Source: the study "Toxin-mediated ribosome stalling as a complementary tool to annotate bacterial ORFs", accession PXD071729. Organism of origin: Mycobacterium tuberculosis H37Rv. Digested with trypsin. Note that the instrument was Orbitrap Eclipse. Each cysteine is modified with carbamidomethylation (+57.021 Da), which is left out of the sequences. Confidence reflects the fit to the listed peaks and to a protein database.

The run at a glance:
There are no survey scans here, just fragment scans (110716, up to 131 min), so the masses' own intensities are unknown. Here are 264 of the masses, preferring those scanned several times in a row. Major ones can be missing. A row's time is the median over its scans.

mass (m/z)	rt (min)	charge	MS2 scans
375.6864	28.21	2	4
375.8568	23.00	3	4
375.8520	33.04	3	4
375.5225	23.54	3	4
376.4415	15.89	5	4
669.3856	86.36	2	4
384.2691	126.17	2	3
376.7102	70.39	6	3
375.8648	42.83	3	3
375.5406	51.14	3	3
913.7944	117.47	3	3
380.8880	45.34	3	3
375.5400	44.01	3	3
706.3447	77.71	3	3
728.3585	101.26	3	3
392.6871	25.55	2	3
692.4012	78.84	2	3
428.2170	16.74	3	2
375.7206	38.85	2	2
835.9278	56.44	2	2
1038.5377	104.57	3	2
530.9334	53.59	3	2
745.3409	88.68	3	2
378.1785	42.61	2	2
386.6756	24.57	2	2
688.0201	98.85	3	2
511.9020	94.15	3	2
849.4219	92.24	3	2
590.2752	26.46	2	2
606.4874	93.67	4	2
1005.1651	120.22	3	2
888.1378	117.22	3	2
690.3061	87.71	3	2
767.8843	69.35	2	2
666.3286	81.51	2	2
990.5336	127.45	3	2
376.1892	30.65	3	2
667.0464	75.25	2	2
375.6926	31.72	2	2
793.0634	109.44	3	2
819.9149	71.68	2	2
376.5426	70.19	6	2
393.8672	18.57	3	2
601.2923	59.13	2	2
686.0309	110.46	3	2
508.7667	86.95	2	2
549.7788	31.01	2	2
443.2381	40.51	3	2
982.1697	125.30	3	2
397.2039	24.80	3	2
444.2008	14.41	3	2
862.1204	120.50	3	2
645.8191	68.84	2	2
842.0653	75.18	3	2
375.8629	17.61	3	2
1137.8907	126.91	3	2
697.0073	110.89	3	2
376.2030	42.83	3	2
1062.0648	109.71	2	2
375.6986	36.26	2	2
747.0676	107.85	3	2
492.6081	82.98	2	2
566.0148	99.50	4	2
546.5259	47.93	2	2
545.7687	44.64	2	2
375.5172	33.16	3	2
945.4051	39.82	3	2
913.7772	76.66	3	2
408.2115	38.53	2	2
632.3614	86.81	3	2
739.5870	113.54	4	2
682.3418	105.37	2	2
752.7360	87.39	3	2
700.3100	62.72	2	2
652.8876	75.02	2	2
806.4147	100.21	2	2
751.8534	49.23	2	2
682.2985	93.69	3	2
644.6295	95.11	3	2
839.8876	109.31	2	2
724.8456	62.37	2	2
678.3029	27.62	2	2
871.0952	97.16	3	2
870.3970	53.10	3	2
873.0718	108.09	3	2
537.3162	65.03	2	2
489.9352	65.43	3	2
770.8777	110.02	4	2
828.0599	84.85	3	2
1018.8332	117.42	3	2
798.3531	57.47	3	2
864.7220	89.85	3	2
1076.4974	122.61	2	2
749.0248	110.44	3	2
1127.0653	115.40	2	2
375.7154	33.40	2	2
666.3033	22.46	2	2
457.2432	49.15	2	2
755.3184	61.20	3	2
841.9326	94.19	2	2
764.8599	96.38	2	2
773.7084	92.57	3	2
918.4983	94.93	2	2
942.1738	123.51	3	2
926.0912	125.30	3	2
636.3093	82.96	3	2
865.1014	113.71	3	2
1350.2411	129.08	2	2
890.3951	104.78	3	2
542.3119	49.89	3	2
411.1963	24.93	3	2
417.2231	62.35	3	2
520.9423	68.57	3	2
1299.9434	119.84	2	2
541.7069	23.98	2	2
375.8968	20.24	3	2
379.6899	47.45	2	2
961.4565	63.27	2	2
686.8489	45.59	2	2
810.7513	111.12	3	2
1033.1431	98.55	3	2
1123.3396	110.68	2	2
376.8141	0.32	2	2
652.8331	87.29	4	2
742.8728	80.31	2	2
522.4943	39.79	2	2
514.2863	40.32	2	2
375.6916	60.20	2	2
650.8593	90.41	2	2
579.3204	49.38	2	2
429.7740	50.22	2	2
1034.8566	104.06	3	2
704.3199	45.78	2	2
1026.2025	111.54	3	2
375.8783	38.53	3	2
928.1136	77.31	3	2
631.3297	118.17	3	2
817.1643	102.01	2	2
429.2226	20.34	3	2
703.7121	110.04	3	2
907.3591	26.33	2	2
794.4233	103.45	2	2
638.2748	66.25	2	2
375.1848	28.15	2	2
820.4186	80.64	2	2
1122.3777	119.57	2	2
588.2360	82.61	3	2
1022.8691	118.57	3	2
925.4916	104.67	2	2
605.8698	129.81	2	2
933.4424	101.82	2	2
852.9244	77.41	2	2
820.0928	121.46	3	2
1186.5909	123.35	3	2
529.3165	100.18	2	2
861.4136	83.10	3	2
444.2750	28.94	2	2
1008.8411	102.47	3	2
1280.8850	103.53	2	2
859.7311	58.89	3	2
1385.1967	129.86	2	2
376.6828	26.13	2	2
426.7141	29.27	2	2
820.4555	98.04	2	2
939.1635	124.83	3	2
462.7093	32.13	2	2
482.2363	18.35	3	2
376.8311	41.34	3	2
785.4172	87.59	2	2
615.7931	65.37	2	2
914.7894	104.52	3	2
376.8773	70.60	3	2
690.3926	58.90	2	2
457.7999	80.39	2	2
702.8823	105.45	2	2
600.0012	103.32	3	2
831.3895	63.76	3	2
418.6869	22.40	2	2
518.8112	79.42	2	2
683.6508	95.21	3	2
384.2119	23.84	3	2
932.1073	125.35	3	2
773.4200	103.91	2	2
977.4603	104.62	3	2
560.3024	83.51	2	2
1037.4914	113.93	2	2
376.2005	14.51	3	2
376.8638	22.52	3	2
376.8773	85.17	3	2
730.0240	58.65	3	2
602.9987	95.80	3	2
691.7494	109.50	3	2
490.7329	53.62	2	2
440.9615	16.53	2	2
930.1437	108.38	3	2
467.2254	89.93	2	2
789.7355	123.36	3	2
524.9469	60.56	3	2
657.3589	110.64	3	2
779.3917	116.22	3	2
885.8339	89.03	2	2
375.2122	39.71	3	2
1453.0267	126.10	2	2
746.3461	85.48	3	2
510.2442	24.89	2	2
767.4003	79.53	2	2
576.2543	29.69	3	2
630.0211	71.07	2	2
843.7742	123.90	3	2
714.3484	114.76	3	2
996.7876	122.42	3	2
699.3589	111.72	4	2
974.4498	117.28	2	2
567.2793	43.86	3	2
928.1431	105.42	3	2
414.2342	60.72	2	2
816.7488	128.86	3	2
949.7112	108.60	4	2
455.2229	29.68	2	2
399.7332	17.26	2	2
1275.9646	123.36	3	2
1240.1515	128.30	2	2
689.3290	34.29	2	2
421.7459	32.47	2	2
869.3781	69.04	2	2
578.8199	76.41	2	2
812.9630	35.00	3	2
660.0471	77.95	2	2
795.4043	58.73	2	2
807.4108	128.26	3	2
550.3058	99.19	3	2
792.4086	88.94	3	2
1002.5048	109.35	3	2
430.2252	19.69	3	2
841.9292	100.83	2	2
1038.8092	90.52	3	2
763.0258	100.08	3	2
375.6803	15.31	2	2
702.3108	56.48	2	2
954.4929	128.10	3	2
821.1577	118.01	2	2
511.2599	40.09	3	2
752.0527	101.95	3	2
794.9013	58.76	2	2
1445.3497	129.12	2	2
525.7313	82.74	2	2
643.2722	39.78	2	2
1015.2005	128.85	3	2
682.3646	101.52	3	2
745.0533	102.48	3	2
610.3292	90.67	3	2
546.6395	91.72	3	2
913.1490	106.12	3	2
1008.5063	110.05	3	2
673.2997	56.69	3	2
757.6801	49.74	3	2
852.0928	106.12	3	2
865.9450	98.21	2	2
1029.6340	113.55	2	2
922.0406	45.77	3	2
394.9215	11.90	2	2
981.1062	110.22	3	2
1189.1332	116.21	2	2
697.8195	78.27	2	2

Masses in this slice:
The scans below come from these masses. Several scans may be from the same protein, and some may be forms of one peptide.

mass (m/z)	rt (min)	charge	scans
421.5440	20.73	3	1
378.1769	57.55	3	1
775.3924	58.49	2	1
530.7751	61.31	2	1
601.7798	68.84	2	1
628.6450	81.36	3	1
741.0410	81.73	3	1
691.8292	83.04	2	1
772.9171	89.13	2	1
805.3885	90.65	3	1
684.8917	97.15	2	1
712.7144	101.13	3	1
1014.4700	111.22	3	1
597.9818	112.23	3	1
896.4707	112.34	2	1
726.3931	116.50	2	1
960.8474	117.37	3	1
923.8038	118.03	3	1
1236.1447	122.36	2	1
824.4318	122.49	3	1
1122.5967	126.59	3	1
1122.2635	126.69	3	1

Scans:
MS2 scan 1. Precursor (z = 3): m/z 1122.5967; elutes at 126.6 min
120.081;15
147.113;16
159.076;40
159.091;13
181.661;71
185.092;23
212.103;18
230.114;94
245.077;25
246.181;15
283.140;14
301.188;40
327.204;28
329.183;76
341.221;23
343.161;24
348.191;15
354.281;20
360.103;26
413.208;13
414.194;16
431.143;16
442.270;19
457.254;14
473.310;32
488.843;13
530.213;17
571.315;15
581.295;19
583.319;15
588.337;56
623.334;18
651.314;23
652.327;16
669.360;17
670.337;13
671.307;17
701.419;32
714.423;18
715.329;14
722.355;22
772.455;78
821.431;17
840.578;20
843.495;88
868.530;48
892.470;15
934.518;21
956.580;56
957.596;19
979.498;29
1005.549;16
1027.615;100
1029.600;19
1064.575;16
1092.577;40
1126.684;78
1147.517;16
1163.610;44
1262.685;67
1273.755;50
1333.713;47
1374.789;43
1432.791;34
Fragment assignments:
ion	m/z
y1	147.113
y2	246.181
y4	473.310
y5	588.337
y6	701.419
y7	772.455
y8	843.495
y9	956.580
y10	1027.615
y11	1126.684
y12	1273.755
y13	1374.789
b2	159.076
b3	230.114
b4	329.183
b5	442.270
b11	979.498
b12	1092.577
b13	1163.610
b14	1262.685
b15	1333.713
b16	1432.791
y5-17	571.315
b3-18	212.103
b14-17(2+)	623.334
a4	301.188
int(DE)	245.077
int(NLV)	327.204
int(GAVI)	341.221
int(IDN)	343.161
int(TFV)	348.191
int(DED)	360.103
int(DEDA)	431.143
F immonium	120.081
Peptide: TGAVIGSNAAHIAVAVDEDAQTFVAIAAIDNLVK isolated at M+1 (confident, 98%)
Protein: N-acetyl-gamma-glutamyl-phosphate reductase (argC, P9WPZ9)

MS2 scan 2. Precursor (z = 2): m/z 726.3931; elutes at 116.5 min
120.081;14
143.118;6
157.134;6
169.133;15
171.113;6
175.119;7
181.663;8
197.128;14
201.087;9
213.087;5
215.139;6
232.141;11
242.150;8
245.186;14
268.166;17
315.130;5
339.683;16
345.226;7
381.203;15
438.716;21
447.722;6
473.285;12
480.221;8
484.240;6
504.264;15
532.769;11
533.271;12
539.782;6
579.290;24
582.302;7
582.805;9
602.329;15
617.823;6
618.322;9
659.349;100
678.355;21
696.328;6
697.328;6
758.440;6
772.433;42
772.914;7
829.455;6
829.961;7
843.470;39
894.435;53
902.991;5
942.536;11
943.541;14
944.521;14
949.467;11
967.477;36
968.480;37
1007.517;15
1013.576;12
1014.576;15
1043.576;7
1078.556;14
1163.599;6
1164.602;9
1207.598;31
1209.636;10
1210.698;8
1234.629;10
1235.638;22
Fragment assignments:
ion	m/z
y2	245.186
b5	480.221
b6	579.290
b7	678.355
b7(2+)	339.683
b9	894.435
b9(2+)	447.722
b10	1007.517
b10(2+)	504.264
b11	1078.556
b11(2+)	539.782
b12	1207.598
b8-18(2+)	381.203
b9-18(2+)	438.716
Peptide: HGADVVVTDLAELL (confident, 99%)
Protein: Beta-phosphoglucomutase (Rv3400, P9WKZ7)
Probably co-isolated: DGPDPTLSLAPVAVALGEQLGR [z=3] - y1 175.119, y2 232.141, y3 345.226, y4 473.285, y5 602.329, y6 659.349, y7 772.433, y8 843.470, y9 942.536, b10 967.477, y10 1013.576, b12 1163.599, b13 1234.629

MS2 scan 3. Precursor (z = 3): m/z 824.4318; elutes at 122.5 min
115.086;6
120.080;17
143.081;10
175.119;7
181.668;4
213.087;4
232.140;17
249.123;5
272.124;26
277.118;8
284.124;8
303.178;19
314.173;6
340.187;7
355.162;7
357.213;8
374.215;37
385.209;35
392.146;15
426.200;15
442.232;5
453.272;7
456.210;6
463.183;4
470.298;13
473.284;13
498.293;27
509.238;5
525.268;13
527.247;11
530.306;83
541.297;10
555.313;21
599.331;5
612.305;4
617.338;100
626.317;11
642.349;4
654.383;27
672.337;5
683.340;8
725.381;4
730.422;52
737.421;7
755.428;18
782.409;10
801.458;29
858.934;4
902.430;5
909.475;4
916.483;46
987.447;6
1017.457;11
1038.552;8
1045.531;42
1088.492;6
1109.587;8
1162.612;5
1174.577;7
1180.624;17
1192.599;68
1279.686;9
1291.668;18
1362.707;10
Fragment assignments:
ion	m/z
y1	175.119
y2	232.140
y3	303.178
y4	374.215
y5	473.284
y6	530.306
y7	617.338
y8	730.422
y9	801.458
y10	916.483
y11	1045.531
y12	1192.599
y13	1291.668
y14	1362.707
y18(2+)	858.934
b2	143.081
b3	272.124
b4	385.209
b5	498.293
b6	555.313
b7	654.383
b8	755.428
b11	1038.552
b12	1109.587
b13	1180.624
b14	1279.686
y7-18	599.331
y12-18	1174.577
b8-18	737.421
b13-18	1162.612
a2	115.086
a4	357.213
a5	470.298
int(PD)	213.087
int(FE-28)	249.123
int(FE)	277.118
int(PDA)	284.124
int(AEL)	314.173
int(PDAA)	355.162
int(FED)	392.146
int(PDAAA)	426.200
int(FEDA)	463.183
int(PDAAAV)	525.268
F immonium	120.080
Peptide: AAELLGVTPDAAAVFEDALSGVAAGR (confident, 99%)
Protein: Beta-phosphoglucomutase (Rv3400, P9WKZ7)

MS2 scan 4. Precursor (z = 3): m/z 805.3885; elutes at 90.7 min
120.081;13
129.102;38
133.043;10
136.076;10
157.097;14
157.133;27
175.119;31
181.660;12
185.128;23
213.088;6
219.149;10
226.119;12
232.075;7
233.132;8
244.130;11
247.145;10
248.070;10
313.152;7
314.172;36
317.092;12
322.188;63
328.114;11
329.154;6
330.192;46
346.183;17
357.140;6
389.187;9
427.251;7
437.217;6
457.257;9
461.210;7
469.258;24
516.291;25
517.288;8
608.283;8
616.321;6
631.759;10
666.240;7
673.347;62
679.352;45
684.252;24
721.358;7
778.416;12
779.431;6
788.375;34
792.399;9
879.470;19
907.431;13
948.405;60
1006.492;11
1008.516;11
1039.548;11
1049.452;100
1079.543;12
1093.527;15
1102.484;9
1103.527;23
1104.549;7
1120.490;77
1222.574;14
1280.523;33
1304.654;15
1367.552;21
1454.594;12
Fragment assignments:
ion	m/z
y1	175.119
y3	346.183
y5	516.291
y6	679.352
y7	778.416
y8	879.470
y9	1008.516
y10	1079.543
y13	1304.654
b2	185.128
b3	314.172
b4	427.251
y3-17	329.154
a2	157.133
int(PGA)	226.119
int(PDD)	328.114
int(PDGS)	357.140
Y immonium	136.076
Peptide: AIEIPDGSPDDPGAAETVYGLGNR (confident, 99%)
Protein: Beta-phosphoglucomutase (Rv3400, P9WKZ7)
Probably co-isolated: GVSSCATCDGFFFR [z=2] - b2 157.097, b3 244.130, y2 322.188, y3 469.258, y4 616.321, y5 673.347, y6 788.375, y7 948.405, y8 1049.452, y9 1120.490, y10 1280.523, y11 1367.552

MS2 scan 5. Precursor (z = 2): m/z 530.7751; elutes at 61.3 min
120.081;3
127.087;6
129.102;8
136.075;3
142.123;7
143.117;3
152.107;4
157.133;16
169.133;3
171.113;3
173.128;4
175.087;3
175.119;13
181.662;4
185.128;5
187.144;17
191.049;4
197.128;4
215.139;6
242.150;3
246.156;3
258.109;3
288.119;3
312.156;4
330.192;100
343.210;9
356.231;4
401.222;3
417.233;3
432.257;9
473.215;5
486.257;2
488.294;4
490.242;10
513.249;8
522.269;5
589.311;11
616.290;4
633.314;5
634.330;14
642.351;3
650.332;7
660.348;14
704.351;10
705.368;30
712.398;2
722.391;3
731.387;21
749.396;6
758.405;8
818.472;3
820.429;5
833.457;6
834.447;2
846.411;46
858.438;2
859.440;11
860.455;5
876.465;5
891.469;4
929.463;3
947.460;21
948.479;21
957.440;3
Fragment assignments:
ion	m/z
y1	175.119
y3	490.242
y4	589.311
y5	660.348
y6	731.387
y7	846.411
y8	947.460
b2	215.139
y3-17	473.215
b2-18	197.128
b3-18	312.156
a2	187.144
int(AAV)	242.150
int(DAA)	258.109
int(TDA)	288.119
Peptide: LTDAAVWER (confident, 99%)
Protein: N-acetyl-gamma-glutamyl-phosphate reductase (argC, P9WPZ9)

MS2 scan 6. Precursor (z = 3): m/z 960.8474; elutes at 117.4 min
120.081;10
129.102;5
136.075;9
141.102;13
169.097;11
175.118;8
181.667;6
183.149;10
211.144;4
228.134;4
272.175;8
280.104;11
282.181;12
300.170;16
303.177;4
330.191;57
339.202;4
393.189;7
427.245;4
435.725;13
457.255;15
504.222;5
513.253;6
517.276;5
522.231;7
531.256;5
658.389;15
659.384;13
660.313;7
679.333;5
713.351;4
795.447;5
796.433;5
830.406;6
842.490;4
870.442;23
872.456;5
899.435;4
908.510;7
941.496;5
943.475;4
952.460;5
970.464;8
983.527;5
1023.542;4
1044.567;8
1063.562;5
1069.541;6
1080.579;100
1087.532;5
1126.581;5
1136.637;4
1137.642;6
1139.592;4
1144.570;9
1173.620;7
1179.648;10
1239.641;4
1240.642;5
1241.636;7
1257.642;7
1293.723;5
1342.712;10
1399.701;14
Fragment assignments:
ion	m/z
y1	175.118
y2	303.177
y6	660.313
y8	870.442
y8(2+)	435.725
y9	983.527
y10	1080.579
y11	1179.648
y12	1342.712
b6	531.256
b9	830.406
b13	1144.570
b14	1257.642
y10-17	1063.562
b6-18	513.253
b10-18	899.435
b11-18	970.464
b12-18	1069.541
b14-18	1239.641
int(PA-28)	141.102
int(PA)	169.097
int(LP-28)	183.149
int(LP)	211.144
int(AVG)	228.134
int(LPA)	282.181
int(GLPA)	339.202
Y immonium	136.075
b14-18+i	1240.642
b14-18+2i	1241.636
Peptide: AGAMTVAEVSAVGLPAIYVPLPIGNGEQR (fairly confident, 90%)
Protein: UDP-N-acetylglucosamine--N-acetylmuramyl-(pentapeptide) pyrophosphoryl-undecaprenol N-acetylglucosamine transferase (murG, P9WJK9)

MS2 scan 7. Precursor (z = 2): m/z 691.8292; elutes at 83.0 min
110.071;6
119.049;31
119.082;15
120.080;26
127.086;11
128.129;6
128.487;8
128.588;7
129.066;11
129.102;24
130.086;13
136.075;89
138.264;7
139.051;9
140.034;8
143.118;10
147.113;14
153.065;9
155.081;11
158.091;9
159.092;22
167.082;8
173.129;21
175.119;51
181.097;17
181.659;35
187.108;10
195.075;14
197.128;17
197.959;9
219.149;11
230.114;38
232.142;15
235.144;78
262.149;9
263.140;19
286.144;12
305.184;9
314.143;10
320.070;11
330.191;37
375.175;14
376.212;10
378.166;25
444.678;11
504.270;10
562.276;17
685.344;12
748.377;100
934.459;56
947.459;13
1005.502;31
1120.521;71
Fragment assignments:
ion	m/z
y1	175.119
y2	262.149
y7	748.377
y8	934.459
y9	1005.502
y10	1120.521
b2	263.140
b3	378.166
y1-17	158.091
a2	235.144
Y immonium	136.075
W immonium	159.092
Peptide: YVDAWGGMIQSR (confident, 99%)
Protein: Aldo-keto reductase Rv2971 (Rv2971, P9WQA5)

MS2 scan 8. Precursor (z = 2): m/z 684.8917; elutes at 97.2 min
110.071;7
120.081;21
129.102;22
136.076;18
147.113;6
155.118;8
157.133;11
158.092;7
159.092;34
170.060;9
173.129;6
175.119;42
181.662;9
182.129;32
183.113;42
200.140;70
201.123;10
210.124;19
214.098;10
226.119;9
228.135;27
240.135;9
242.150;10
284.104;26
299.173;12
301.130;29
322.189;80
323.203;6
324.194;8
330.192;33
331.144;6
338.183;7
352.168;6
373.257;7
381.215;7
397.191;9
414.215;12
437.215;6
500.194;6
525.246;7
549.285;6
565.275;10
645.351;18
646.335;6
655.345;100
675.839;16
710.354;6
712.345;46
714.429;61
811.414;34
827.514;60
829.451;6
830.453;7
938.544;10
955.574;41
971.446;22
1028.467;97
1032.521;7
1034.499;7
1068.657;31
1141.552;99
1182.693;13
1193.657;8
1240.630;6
Fragment assignments:
ion	m/z
y1	175.119
y3	373.257
y7	714.429
y8	827.514
y9	955.574
y10	1068.657
y11	1182.693
b2	301.130
b3	414.215
y1-17	158.092
y9-17	938.544
b2-17	284.104
b3-17	397.191
b4-17	525.246
int(QLG)	299.173
W immonium	159.092
Peptide: WNLQLGNAVVVR (confident, 99%)
Protein: Aldo-keto reductase Rv2971 (Rv2971, P9WQA5)
Probably co-isolated: QVIGCVFQDFR [z=2] - b2 228.135, y2 322.189, y3 437.215, y4 565.275, y5 712.345, y6 811.414, y7 971.446, y8 1028.467, y9 1141.552

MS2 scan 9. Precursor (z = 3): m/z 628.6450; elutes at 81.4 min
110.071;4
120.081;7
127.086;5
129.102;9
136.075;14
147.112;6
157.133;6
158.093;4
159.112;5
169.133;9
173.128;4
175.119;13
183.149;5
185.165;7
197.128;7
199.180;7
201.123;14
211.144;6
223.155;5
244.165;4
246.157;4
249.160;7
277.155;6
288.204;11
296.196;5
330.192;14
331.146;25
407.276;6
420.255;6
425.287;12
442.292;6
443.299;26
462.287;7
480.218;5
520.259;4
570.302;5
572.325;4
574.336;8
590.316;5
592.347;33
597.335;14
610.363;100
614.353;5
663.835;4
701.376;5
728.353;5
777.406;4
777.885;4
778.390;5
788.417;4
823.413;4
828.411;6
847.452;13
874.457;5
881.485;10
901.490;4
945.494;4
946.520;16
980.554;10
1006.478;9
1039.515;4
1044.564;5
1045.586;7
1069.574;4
Fragment assignments:
ion	m/z
y1	175.119
y2	288.204
y11(2+)	663.835
y12(2+)	728.353
y13(2+)	777.885
y14(2+)	828.411
b9	1039.515
b9(2+)	520.259
y1-17	158.093
a2	201.123
y13(2+)+i	778.390
Peptide: DITVEMRPPTDDEPIR (fairly confident, 90%)
Protein: Conserved protein (Rv3747, O69714)

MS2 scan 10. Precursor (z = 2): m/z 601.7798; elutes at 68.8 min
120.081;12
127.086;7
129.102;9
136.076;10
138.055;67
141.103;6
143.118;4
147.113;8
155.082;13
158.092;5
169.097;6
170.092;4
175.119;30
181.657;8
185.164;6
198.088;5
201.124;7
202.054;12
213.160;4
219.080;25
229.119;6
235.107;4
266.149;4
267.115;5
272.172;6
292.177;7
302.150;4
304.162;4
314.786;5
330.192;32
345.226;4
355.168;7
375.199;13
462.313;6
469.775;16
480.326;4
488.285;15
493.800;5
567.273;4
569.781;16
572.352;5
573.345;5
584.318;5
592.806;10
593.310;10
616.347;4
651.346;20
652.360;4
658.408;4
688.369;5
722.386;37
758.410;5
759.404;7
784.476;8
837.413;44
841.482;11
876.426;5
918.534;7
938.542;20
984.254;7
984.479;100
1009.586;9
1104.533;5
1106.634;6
Fragment assignments:
ion	m/z
y1	175.119
y2	304.162
y3	375.199
y4	488.285
y5	651.346
y6	722.386
y7	837.413
y8	984.479
b2	219.080
y1-17	158.092
b2-64	155.082
b3-64	302.150
parent-64(2+)	569.781
int(AY)	235.107
F immonium	120.081
Y immonium	136.076
Peptide: AM(+15.99)FDAYLAER (confident, 99%)
Protein: Beta-phosphoglucomutase (Rv3400, P9WKZ7)

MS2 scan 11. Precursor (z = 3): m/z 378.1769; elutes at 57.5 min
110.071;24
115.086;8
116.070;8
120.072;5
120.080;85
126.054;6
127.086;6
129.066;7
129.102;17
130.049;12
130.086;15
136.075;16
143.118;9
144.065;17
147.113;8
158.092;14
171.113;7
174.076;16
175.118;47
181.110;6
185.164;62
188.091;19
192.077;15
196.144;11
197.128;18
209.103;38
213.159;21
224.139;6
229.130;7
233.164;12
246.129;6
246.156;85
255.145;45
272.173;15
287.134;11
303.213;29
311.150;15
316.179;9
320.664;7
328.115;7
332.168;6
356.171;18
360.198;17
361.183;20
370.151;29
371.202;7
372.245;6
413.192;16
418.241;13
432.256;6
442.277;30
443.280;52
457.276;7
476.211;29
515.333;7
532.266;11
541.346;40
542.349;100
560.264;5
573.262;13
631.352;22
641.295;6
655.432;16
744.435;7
Fragment assignments:
ion	m/z
y1	175.118
y2	246.156
y3	361.183
y4	476.211
y5	573.262
y5(2+)	287.134
b2	209.103
b3	356.171
b4	413.192
b5	560.264
y1-17	158.092
y2-17	229.130
a2	181.110
a5	532.266
int(PDD)	328.115
H immonium	110.071
F immonium	120.080
Peptide: AHFGFPDDAR (confident, 99%)
Protein: UDP-N-acetylglucosamine--N-acetylmuramyl-(pentapeptide) pyrophosphoryl-undecaprenol N-acetylglucosamine transferase (murG, P9WJK9)

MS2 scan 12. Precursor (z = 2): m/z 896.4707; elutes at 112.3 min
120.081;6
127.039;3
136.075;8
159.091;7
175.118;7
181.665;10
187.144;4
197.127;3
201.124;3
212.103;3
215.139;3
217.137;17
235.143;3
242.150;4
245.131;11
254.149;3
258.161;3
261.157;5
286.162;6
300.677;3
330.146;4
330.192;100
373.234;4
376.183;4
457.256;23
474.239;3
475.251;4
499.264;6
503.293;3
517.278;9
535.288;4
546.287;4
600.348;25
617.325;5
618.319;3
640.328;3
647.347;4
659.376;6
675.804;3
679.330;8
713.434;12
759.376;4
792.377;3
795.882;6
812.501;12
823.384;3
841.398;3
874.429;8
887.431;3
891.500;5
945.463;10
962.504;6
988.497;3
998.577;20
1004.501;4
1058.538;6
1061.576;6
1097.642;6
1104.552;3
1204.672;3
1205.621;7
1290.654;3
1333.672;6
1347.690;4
Fragment assignments:
ion	m/z
y2	261.157
y3	376.183
y4	475.251
y5	546.287
y6	617.325
y9	874.429
y10	945.463
y11	1058.538
y12	1205.621
y14	1333.672
b2	245.131
a2	217.137
F immonium	120.081
Peptide: MILTGAFLADAAAAVDNK (confident, 99%)
Protein: Conserved protein (Rv3747, O69714)

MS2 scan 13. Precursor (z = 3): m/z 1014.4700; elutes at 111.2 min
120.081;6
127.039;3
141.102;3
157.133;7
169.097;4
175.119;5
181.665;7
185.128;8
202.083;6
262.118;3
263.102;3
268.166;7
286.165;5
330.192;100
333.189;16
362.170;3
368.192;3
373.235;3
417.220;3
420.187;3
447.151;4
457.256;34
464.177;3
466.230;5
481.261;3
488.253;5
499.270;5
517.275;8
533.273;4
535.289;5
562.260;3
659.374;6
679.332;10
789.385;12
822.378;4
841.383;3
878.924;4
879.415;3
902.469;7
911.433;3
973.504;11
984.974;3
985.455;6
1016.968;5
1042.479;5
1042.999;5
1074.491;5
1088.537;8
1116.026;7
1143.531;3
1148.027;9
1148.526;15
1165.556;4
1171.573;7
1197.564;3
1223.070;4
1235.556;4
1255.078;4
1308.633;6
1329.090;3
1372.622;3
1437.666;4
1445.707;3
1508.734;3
Fragment assignments:
ion	m/z
y1	175.119
y3	333.189
y5	562.260
y8	789.385
y9	902.469
y10	973.504
y11	1088.537
y12	1235.556
y13	1372.622
y16(2+)	822.378
y17(2+)	878.924
y19(2+)	1016.968
y20(2+)	1074.491
y21(2+)	1148.027
y22(2+)	1197.564
y23(2+)	1255.078
b2	185.128
b5	533.273
y12-64	1171.573
y13-64	1308.633
y14-64	1437.666
y19-64(2+)	984.974
y21-64(2+)	1116.026
y22-64(2+)	1165.556
y23-64(2+)	1223.070
b4-18	368.192
a2	157.133
int(FDV)	362.170
int(ASNF)	420.187
int(SNFD)	464.177
F immonium	120.081
y21(2+)+i	1148.526
Peptide: IASNFDVFDFELAAEHM(+15.99)DALGGLNDGTR (confident, 99%)
Protein: Aldo-keto reductase Rv2971 (Rv2971, P9WQA5)

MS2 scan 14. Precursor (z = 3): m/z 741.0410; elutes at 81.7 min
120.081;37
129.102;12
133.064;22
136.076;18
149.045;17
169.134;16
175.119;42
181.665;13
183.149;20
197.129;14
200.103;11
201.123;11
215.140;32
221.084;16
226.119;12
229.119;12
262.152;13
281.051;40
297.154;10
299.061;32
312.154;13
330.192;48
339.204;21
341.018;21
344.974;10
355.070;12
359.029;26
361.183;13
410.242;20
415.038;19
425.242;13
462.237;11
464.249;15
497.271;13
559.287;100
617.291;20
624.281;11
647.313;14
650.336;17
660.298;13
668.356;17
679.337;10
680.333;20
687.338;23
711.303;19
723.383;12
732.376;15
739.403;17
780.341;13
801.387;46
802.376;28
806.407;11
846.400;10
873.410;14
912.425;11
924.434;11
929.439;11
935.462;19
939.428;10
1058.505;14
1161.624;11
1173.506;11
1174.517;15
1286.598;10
Fragment assignments:
ion	m/z
y1	175.119
y3	361.183
y4	462.237
y5	559.287
y6	687.338
y7	801.387
y8	929.439
y9	1058.505
y10	1173.506
y11	1286.598
b6	668.356
b7	739.403
y8-17	912.425
b3-18	312.154
a2	215.140
int(QAP)	297.154
int(PIQ)	339.204
int(PIQA)	410.242
int(PVLD)	425.242
y10+i	1174.517
Peptide: EISPIQAPVLDEQNQPTGER (confident, 99%)
Protein: Steroid 3-ketoacyl-CoA thiolase (fadA5, I6XHI4)

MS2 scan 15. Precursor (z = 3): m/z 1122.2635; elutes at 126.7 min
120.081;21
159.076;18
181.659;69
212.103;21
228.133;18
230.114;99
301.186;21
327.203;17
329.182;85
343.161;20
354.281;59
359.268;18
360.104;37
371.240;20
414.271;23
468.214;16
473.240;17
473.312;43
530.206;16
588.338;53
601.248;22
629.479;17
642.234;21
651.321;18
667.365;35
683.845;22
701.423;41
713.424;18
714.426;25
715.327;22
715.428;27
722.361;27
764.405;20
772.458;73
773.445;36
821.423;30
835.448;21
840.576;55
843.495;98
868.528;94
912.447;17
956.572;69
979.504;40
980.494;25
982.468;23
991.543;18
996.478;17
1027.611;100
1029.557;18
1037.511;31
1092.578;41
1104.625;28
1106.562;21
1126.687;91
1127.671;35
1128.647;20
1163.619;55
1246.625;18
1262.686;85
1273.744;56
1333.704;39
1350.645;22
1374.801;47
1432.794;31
Fragment assignments:
ion	m/z
y3	359.268
y4	473.312
y5	588.338
y6	701.423
y7	772.458
y8	843.495
y9	956.572
y10	1027.611
y11	1126.687
y12	1273.744
y13	1374.801
b2	159.076
b3	230.114
b4	329.182
b11	979.504
b12	1092.578
b13	1163.619
b14	1262.686
b15	1333.704
b15(2+)	667.365
b16	1432.794
b3-18	212.103
b22-18(2+)	1037.511
a4	301.186
int(NL)	228.133
int(NLV)	327.203
int(IDN)	343.161
int(DED)	360.104
F immonium	120.081
Peptide: TGAVIGSNAAHIAVAVDEDAQTFVAIAAIDNLVK (confident, 99%)
Protein: N-acetyl-gamma-glutamyl-phosphate reductase (argC, P9WPZ9)

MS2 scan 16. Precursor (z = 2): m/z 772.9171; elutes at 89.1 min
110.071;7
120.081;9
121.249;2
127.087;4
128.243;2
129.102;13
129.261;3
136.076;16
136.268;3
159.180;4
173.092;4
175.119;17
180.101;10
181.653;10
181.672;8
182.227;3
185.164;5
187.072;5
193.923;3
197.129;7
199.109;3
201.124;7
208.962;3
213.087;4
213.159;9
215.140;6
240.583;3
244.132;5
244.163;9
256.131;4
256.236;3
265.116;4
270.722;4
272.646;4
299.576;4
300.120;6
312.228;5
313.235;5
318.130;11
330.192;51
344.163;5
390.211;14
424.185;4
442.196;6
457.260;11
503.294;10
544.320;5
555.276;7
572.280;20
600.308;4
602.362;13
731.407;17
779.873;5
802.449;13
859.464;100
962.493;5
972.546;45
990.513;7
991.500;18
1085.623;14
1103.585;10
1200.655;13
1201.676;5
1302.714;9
Fragment assignments:
ion	m/z
y1	175.119
y4	390.211
y5	503.294
y6	602.362
y7	731.407
y8	802.449
y9	859.464
y10	972.546
y11	1085.623
y12	1200.655
b3	244.132
b5-18	442.196
b6-18	555.276
int(AT)	173.092
int(VI-28)	185.164
int(VI)	213.159
int(TTD-18)	300.120
int(TTD)	318.130
Peptide: AATTDLLGAEVIGSAR (confident, 99%)
Protein: N-acetyl-gamma-glutamyl-phosphate reductase (argC, P9WPZ9)

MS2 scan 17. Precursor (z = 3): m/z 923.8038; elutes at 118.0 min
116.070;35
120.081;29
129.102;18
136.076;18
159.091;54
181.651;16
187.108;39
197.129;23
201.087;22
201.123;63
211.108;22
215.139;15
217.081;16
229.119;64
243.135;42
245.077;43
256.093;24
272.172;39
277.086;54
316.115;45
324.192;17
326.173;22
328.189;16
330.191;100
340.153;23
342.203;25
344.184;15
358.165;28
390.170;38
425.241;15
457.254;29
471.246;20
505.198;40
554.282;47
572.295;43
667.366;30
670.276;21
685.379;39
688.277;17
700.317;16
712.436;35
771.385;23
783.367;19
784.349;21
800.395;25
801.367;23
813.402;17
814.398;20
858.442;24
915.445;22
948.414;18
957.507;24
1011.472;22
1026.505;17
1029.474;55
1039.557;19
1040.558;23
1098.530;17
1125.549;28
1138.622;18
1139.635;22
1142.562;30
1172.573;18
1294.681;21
Fragment assignments:
ion	m/z
y1	116.070
y2	187.108
b13	1172.573
W immonium	159.091
Peptide: GTAGAAVQSMNLALGWPETDGLSVVGVAP isolated at M+1 (tentative, 60%)
Protein: N-acetyl-gamma-glutamyl-phosphate reductase (argC, P9WPZ9), if the peptide is right

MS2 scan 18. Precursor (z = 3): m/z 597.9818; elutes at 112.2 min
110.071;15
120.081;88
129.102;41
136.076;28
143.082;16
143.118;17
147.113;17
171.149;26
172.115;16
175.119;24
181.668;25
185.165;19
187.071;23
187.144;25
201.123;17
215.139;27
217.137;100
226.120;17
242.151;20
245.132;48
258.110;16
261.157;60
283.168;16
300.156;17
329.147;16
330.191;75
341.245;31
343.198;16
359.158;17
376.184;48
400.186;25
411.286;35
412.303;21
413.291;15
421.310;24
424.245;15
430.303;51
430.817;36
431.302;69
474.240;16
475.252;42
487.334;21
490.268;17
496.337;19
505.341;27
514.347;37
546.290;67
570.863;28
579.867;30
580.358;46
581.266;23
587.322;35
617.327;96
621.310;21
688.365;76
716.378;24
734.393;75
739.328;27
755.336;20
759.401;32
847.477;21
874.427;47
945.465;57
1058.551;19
The same neutral mass as scan 12, at another charge and at about the same time. Recurring here: that scan's y2, y3, y4, y5, y6, y9, y10 and y11.
Fragment assignments:
ion	m/z
y1	147.113
y2	261.157
y3	376.184
y4	475.252
y5	546.290
y6	617.327
y7	688.365
y8	759.401
y9	874.427
y10	945.465
y11	1058.551
b2	245.132
b6	587.322
b7	734.393
b8	847.477
y1-18	129.102
y3-17	359.158
b7-18	716.378
a2	217.137
int(AA)	143.082
int(AD)	187.071
int(LT-28)	187.144
int(LT)	215.139
int(AAV)	242.151
int(ADA)	258.110
int(LAD)	300.156
int(VDN)	329.147
int(LTGA)	343.198
int(AVDN)	400.186
F immonium	120.081
Peptide: MILTGAFLADAAAAVDNK (confident, 99%)
Protein: Conserved protein (Rv3747, O69714)

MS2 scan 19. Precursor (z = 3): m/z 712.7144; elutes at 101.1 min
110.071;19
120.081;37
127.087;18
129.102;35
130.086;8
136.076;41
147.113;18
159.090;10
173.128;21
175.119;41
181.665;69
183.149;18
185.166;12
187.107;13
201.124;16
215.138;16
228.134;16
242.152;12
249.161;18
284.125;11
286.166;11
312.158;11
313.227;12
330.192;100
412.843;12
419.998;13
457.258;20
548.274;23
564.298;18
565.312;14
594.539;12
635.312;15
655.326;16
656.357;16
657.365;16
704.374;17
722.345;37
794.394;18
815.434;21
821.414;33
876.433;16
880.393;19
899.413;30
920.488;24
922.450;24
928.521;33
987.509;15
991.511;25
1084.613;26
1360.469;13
Fragment assignments:
ion	m/z
y1	175.119
y5	548.274
y6	635.312
y7	722.345
y8	821.414
y9	920.488
y10	991.511
b9	876.433
y12-18(2+)	565.312
a2	249.161
int(GLG)	228.134
int(AGL)	242.152
Y immonium	136.076
Peptide: YLEAVTAAGLGVAVVSSSANTR (fairly confident, 90%)
Protein: Beta-phosphoglucomutase (Rv3400, P9WKZ7)

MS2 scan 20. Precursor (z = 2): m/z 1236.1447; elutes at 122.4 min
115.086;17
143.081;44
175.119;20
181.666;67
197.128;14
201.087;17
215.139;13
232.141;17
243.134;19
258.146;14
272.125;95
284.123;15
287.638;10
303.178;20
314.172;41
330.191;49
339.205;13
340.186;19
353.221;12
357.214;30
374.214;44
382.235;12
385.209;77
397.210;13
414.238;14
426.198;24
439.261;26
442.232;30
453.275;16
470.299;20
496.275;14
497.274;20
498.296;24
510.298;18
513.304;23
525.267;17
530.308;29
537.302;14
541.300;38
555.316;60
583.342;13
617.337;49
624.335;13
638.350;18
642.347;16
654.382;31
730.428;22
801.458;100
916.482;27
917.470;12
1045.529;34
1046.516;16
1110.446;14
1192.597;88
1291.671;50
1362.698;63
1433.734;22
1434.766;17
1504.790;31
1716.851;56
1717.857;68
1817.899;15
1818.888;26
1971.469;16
Same neutral mass as scan 3, at another charge and at about the same time. The peaks in common include scan 3's y7, y8, y9, y10, y11, y12, y13 and y14.
Fragment assignments:
ion	m/z
y1	175.119
y2	232.141
y3	303.178
y4	374.214
y6	530.308
y7	617.337
y8	730.428
y9	801.458
y10	916.482
y11	1045.529
y12	1192.597
y13	1291.671
y14	1362.698
y15	1433.734
y16	1504.790
y18	1716.851
y19	1817.899
b2	143.081
b3	272.125
b4	385.209
b5	498.296
b6	555.316
b7	654.382
b6-18	537.302
a2	115.086
a4	357.214
a5	470.299
int(AE)	201.087
int(EL-28)	215.139
int(EL)	243.134
int(GVT)	258.146
int(PDA)	284.123
int(AEL)	314.172
int(PDAAA)	426.198
int(PDAAAV)	525.267
y18+i	1717.857
y19+i	1818.888
Peptide: AAELLGVTPDAAAVFEDALSGVAAGR (confident, 99%)
Protein: Beta-phosphoglucomutase (Rv3400, P9WKZ7)

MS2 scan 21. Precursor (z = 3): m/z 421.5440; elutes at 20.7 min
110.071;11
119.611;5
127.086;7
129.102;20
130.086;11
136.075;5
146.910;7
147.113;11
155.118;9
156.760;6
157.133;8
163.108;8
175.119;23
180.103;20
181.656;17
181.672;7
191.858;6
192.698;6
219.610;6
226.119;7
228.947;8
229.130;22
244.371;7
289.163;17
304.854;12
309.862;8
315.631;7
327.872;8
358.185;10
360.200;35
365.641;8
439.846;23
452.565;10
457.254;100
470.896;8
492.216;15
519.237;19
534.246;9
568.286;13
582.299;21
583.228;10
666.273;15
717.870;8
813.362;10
Fragment assignments:
ion	m/z
y1	175.119
y3	289.163
y4	360.200
y5	457.254
y5(2+)	229.130
b4	492.216
y6-17	568.286
int(PAG)	226.119
Peptide: M(+15.99)KDTVSQPAGGR (fairly confident, 90%)
Protein: UDP-N-acetylglucosamine--N-acetylmuramyl-(pentapeptide) pyrophosphoryl-undecaprenol N-acetylglucosamine transferase (murG, P9WJK9)

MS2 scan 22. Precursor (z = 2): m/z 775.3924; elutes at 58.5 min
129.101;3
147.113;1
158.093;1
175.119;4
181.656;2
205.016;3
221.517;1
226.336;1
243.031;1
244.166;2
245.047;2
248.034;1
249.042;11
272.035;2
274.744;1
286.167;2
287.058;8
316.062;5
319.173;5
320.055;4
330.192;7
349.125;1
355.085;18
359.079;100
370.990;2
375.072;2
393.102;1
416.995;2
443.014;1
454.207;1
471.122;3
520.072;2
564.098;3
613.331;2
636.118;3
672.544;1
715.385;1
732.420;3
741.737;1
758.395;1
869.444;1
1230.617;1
Fragment assignments:
ion	m/z
y1	175.119
y3	319.173
b5	613.331
b8	869.444
b11	1230.617
y1-17	158.093
Peptide: LLRDDGAQVFDGSR isolated at M+1 (leaning, 70%)
Protein: Beta-phosphoglucomutase (Rv3400, P9WKZ7), if the peptide is right

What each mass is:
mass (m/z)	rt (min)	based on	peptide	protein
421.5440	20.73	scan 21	M(+15.99)KDTVSQPAGGR	murG
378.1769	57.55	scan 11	AHFGFPDDAR	murG
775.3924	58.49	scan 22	LLRDDGAQVFDGSR isolated at M+1 (uncertain)	Rv3400, if the peptide is right
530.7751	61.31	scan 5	LTDAAVWER	argC
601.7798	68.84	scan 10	AM(+15.99)FDAYLAER	Rv3400
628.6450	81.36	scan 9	DITVEMRPPTDDEPIR	Conserved protein (O69714)
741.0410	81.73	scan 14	EISPIQAPVLDEQNQPTGER	fadA5
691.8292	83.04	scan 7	YVDAWGGMIQSR	Rv2971
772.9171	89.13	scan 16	AATTDLLGAEVIGSAR	argC
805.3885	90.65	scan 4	AIEIPDGSPDDPGAAETVYGLGNR	Rv3400
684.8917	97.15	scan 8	WNLQLGNAVVVR	Rv2971
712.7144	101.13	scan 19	YLEAVTAAGLGVAVVSSSANTR	Rv3400
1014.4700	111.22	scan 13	IASNFDVFDFELAAEHM(+15.99)DALGGLNDGTR	Rv2971
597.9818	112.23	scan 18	MILTGAFLADAAAAVDNK	Conserved protein (O69714)
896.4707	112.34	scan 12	MILTGAFLADAAAAVDNK	Conserved protein (O69714)
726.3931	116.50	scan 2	HGADVVVTDLAELL	Rv3400
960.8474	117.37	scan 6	AGAMTVAEVSAVGLPAIYVPLPIGNGEQR	murG
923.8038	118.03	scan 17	GTAGAAVQSMNLALGWPETDGLSVVGVAP isolated at M+1 (uncertain)	argC, if the peptide is right
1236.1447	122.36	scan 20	AAELLGVTPDAAAVFEDALSGVAAGR	Rv3400
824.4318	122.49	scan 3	AAELLGVTPDAAAVFEDALSGVAAGR	Rv3400
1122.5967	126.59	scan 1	TGAVIGSNAAHIAVAVDEDAQTFVAIAAIDNLVK isolated at M+1	argC
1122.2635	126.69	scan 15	TGAVIGSNAAHIAVAVDEDAQTFVAIAAIDNLVK	argC

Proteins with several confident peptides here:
- Scans 1, 5, 15 and 16: 3 peptides of N-acetyl-gamma-glutamyl-phosphate reductase (argC, P9WPZ9). These scans cover residues 115-123, 194-209 and 290-323 of its 352 residues. Scan 17 may belong here too.
- Scans 2, 3, 4, 10, 19 and 20: 5 peptides of Beta-phosphoglucomutase (Rv3400, P9WKZ7). These scans cover residues 47-56, 94-117, 140-161, 199-224 and 249-262 of its 262 residues. Scan 22 may belong here too.
- Scans 6, 11 and 21: 3 peptides of UDP-N-acetylglucosamine--N-acetylmuramyl-(pentapeptide) pyrophosphoryl-undecaprenol N-acetylglucosamine transferase (murG, P9WJK9). These scans cover residues 1-12, 221-230 and 307-335 of its 410 residues.
- Scans 7, 8 and 13: 3 peptides of Aldo-keto reductase Rv2971 (Rv2971, P9WQA5). These scans cover residues 124-135, 226-237 and 244-271 of its 282 residues.
- Scans 9, 12 and 18: 2 peptides of Conserved protein (Rv3747, O69714). These scans cover residues 1-18 and 55-70 of its 127 residues.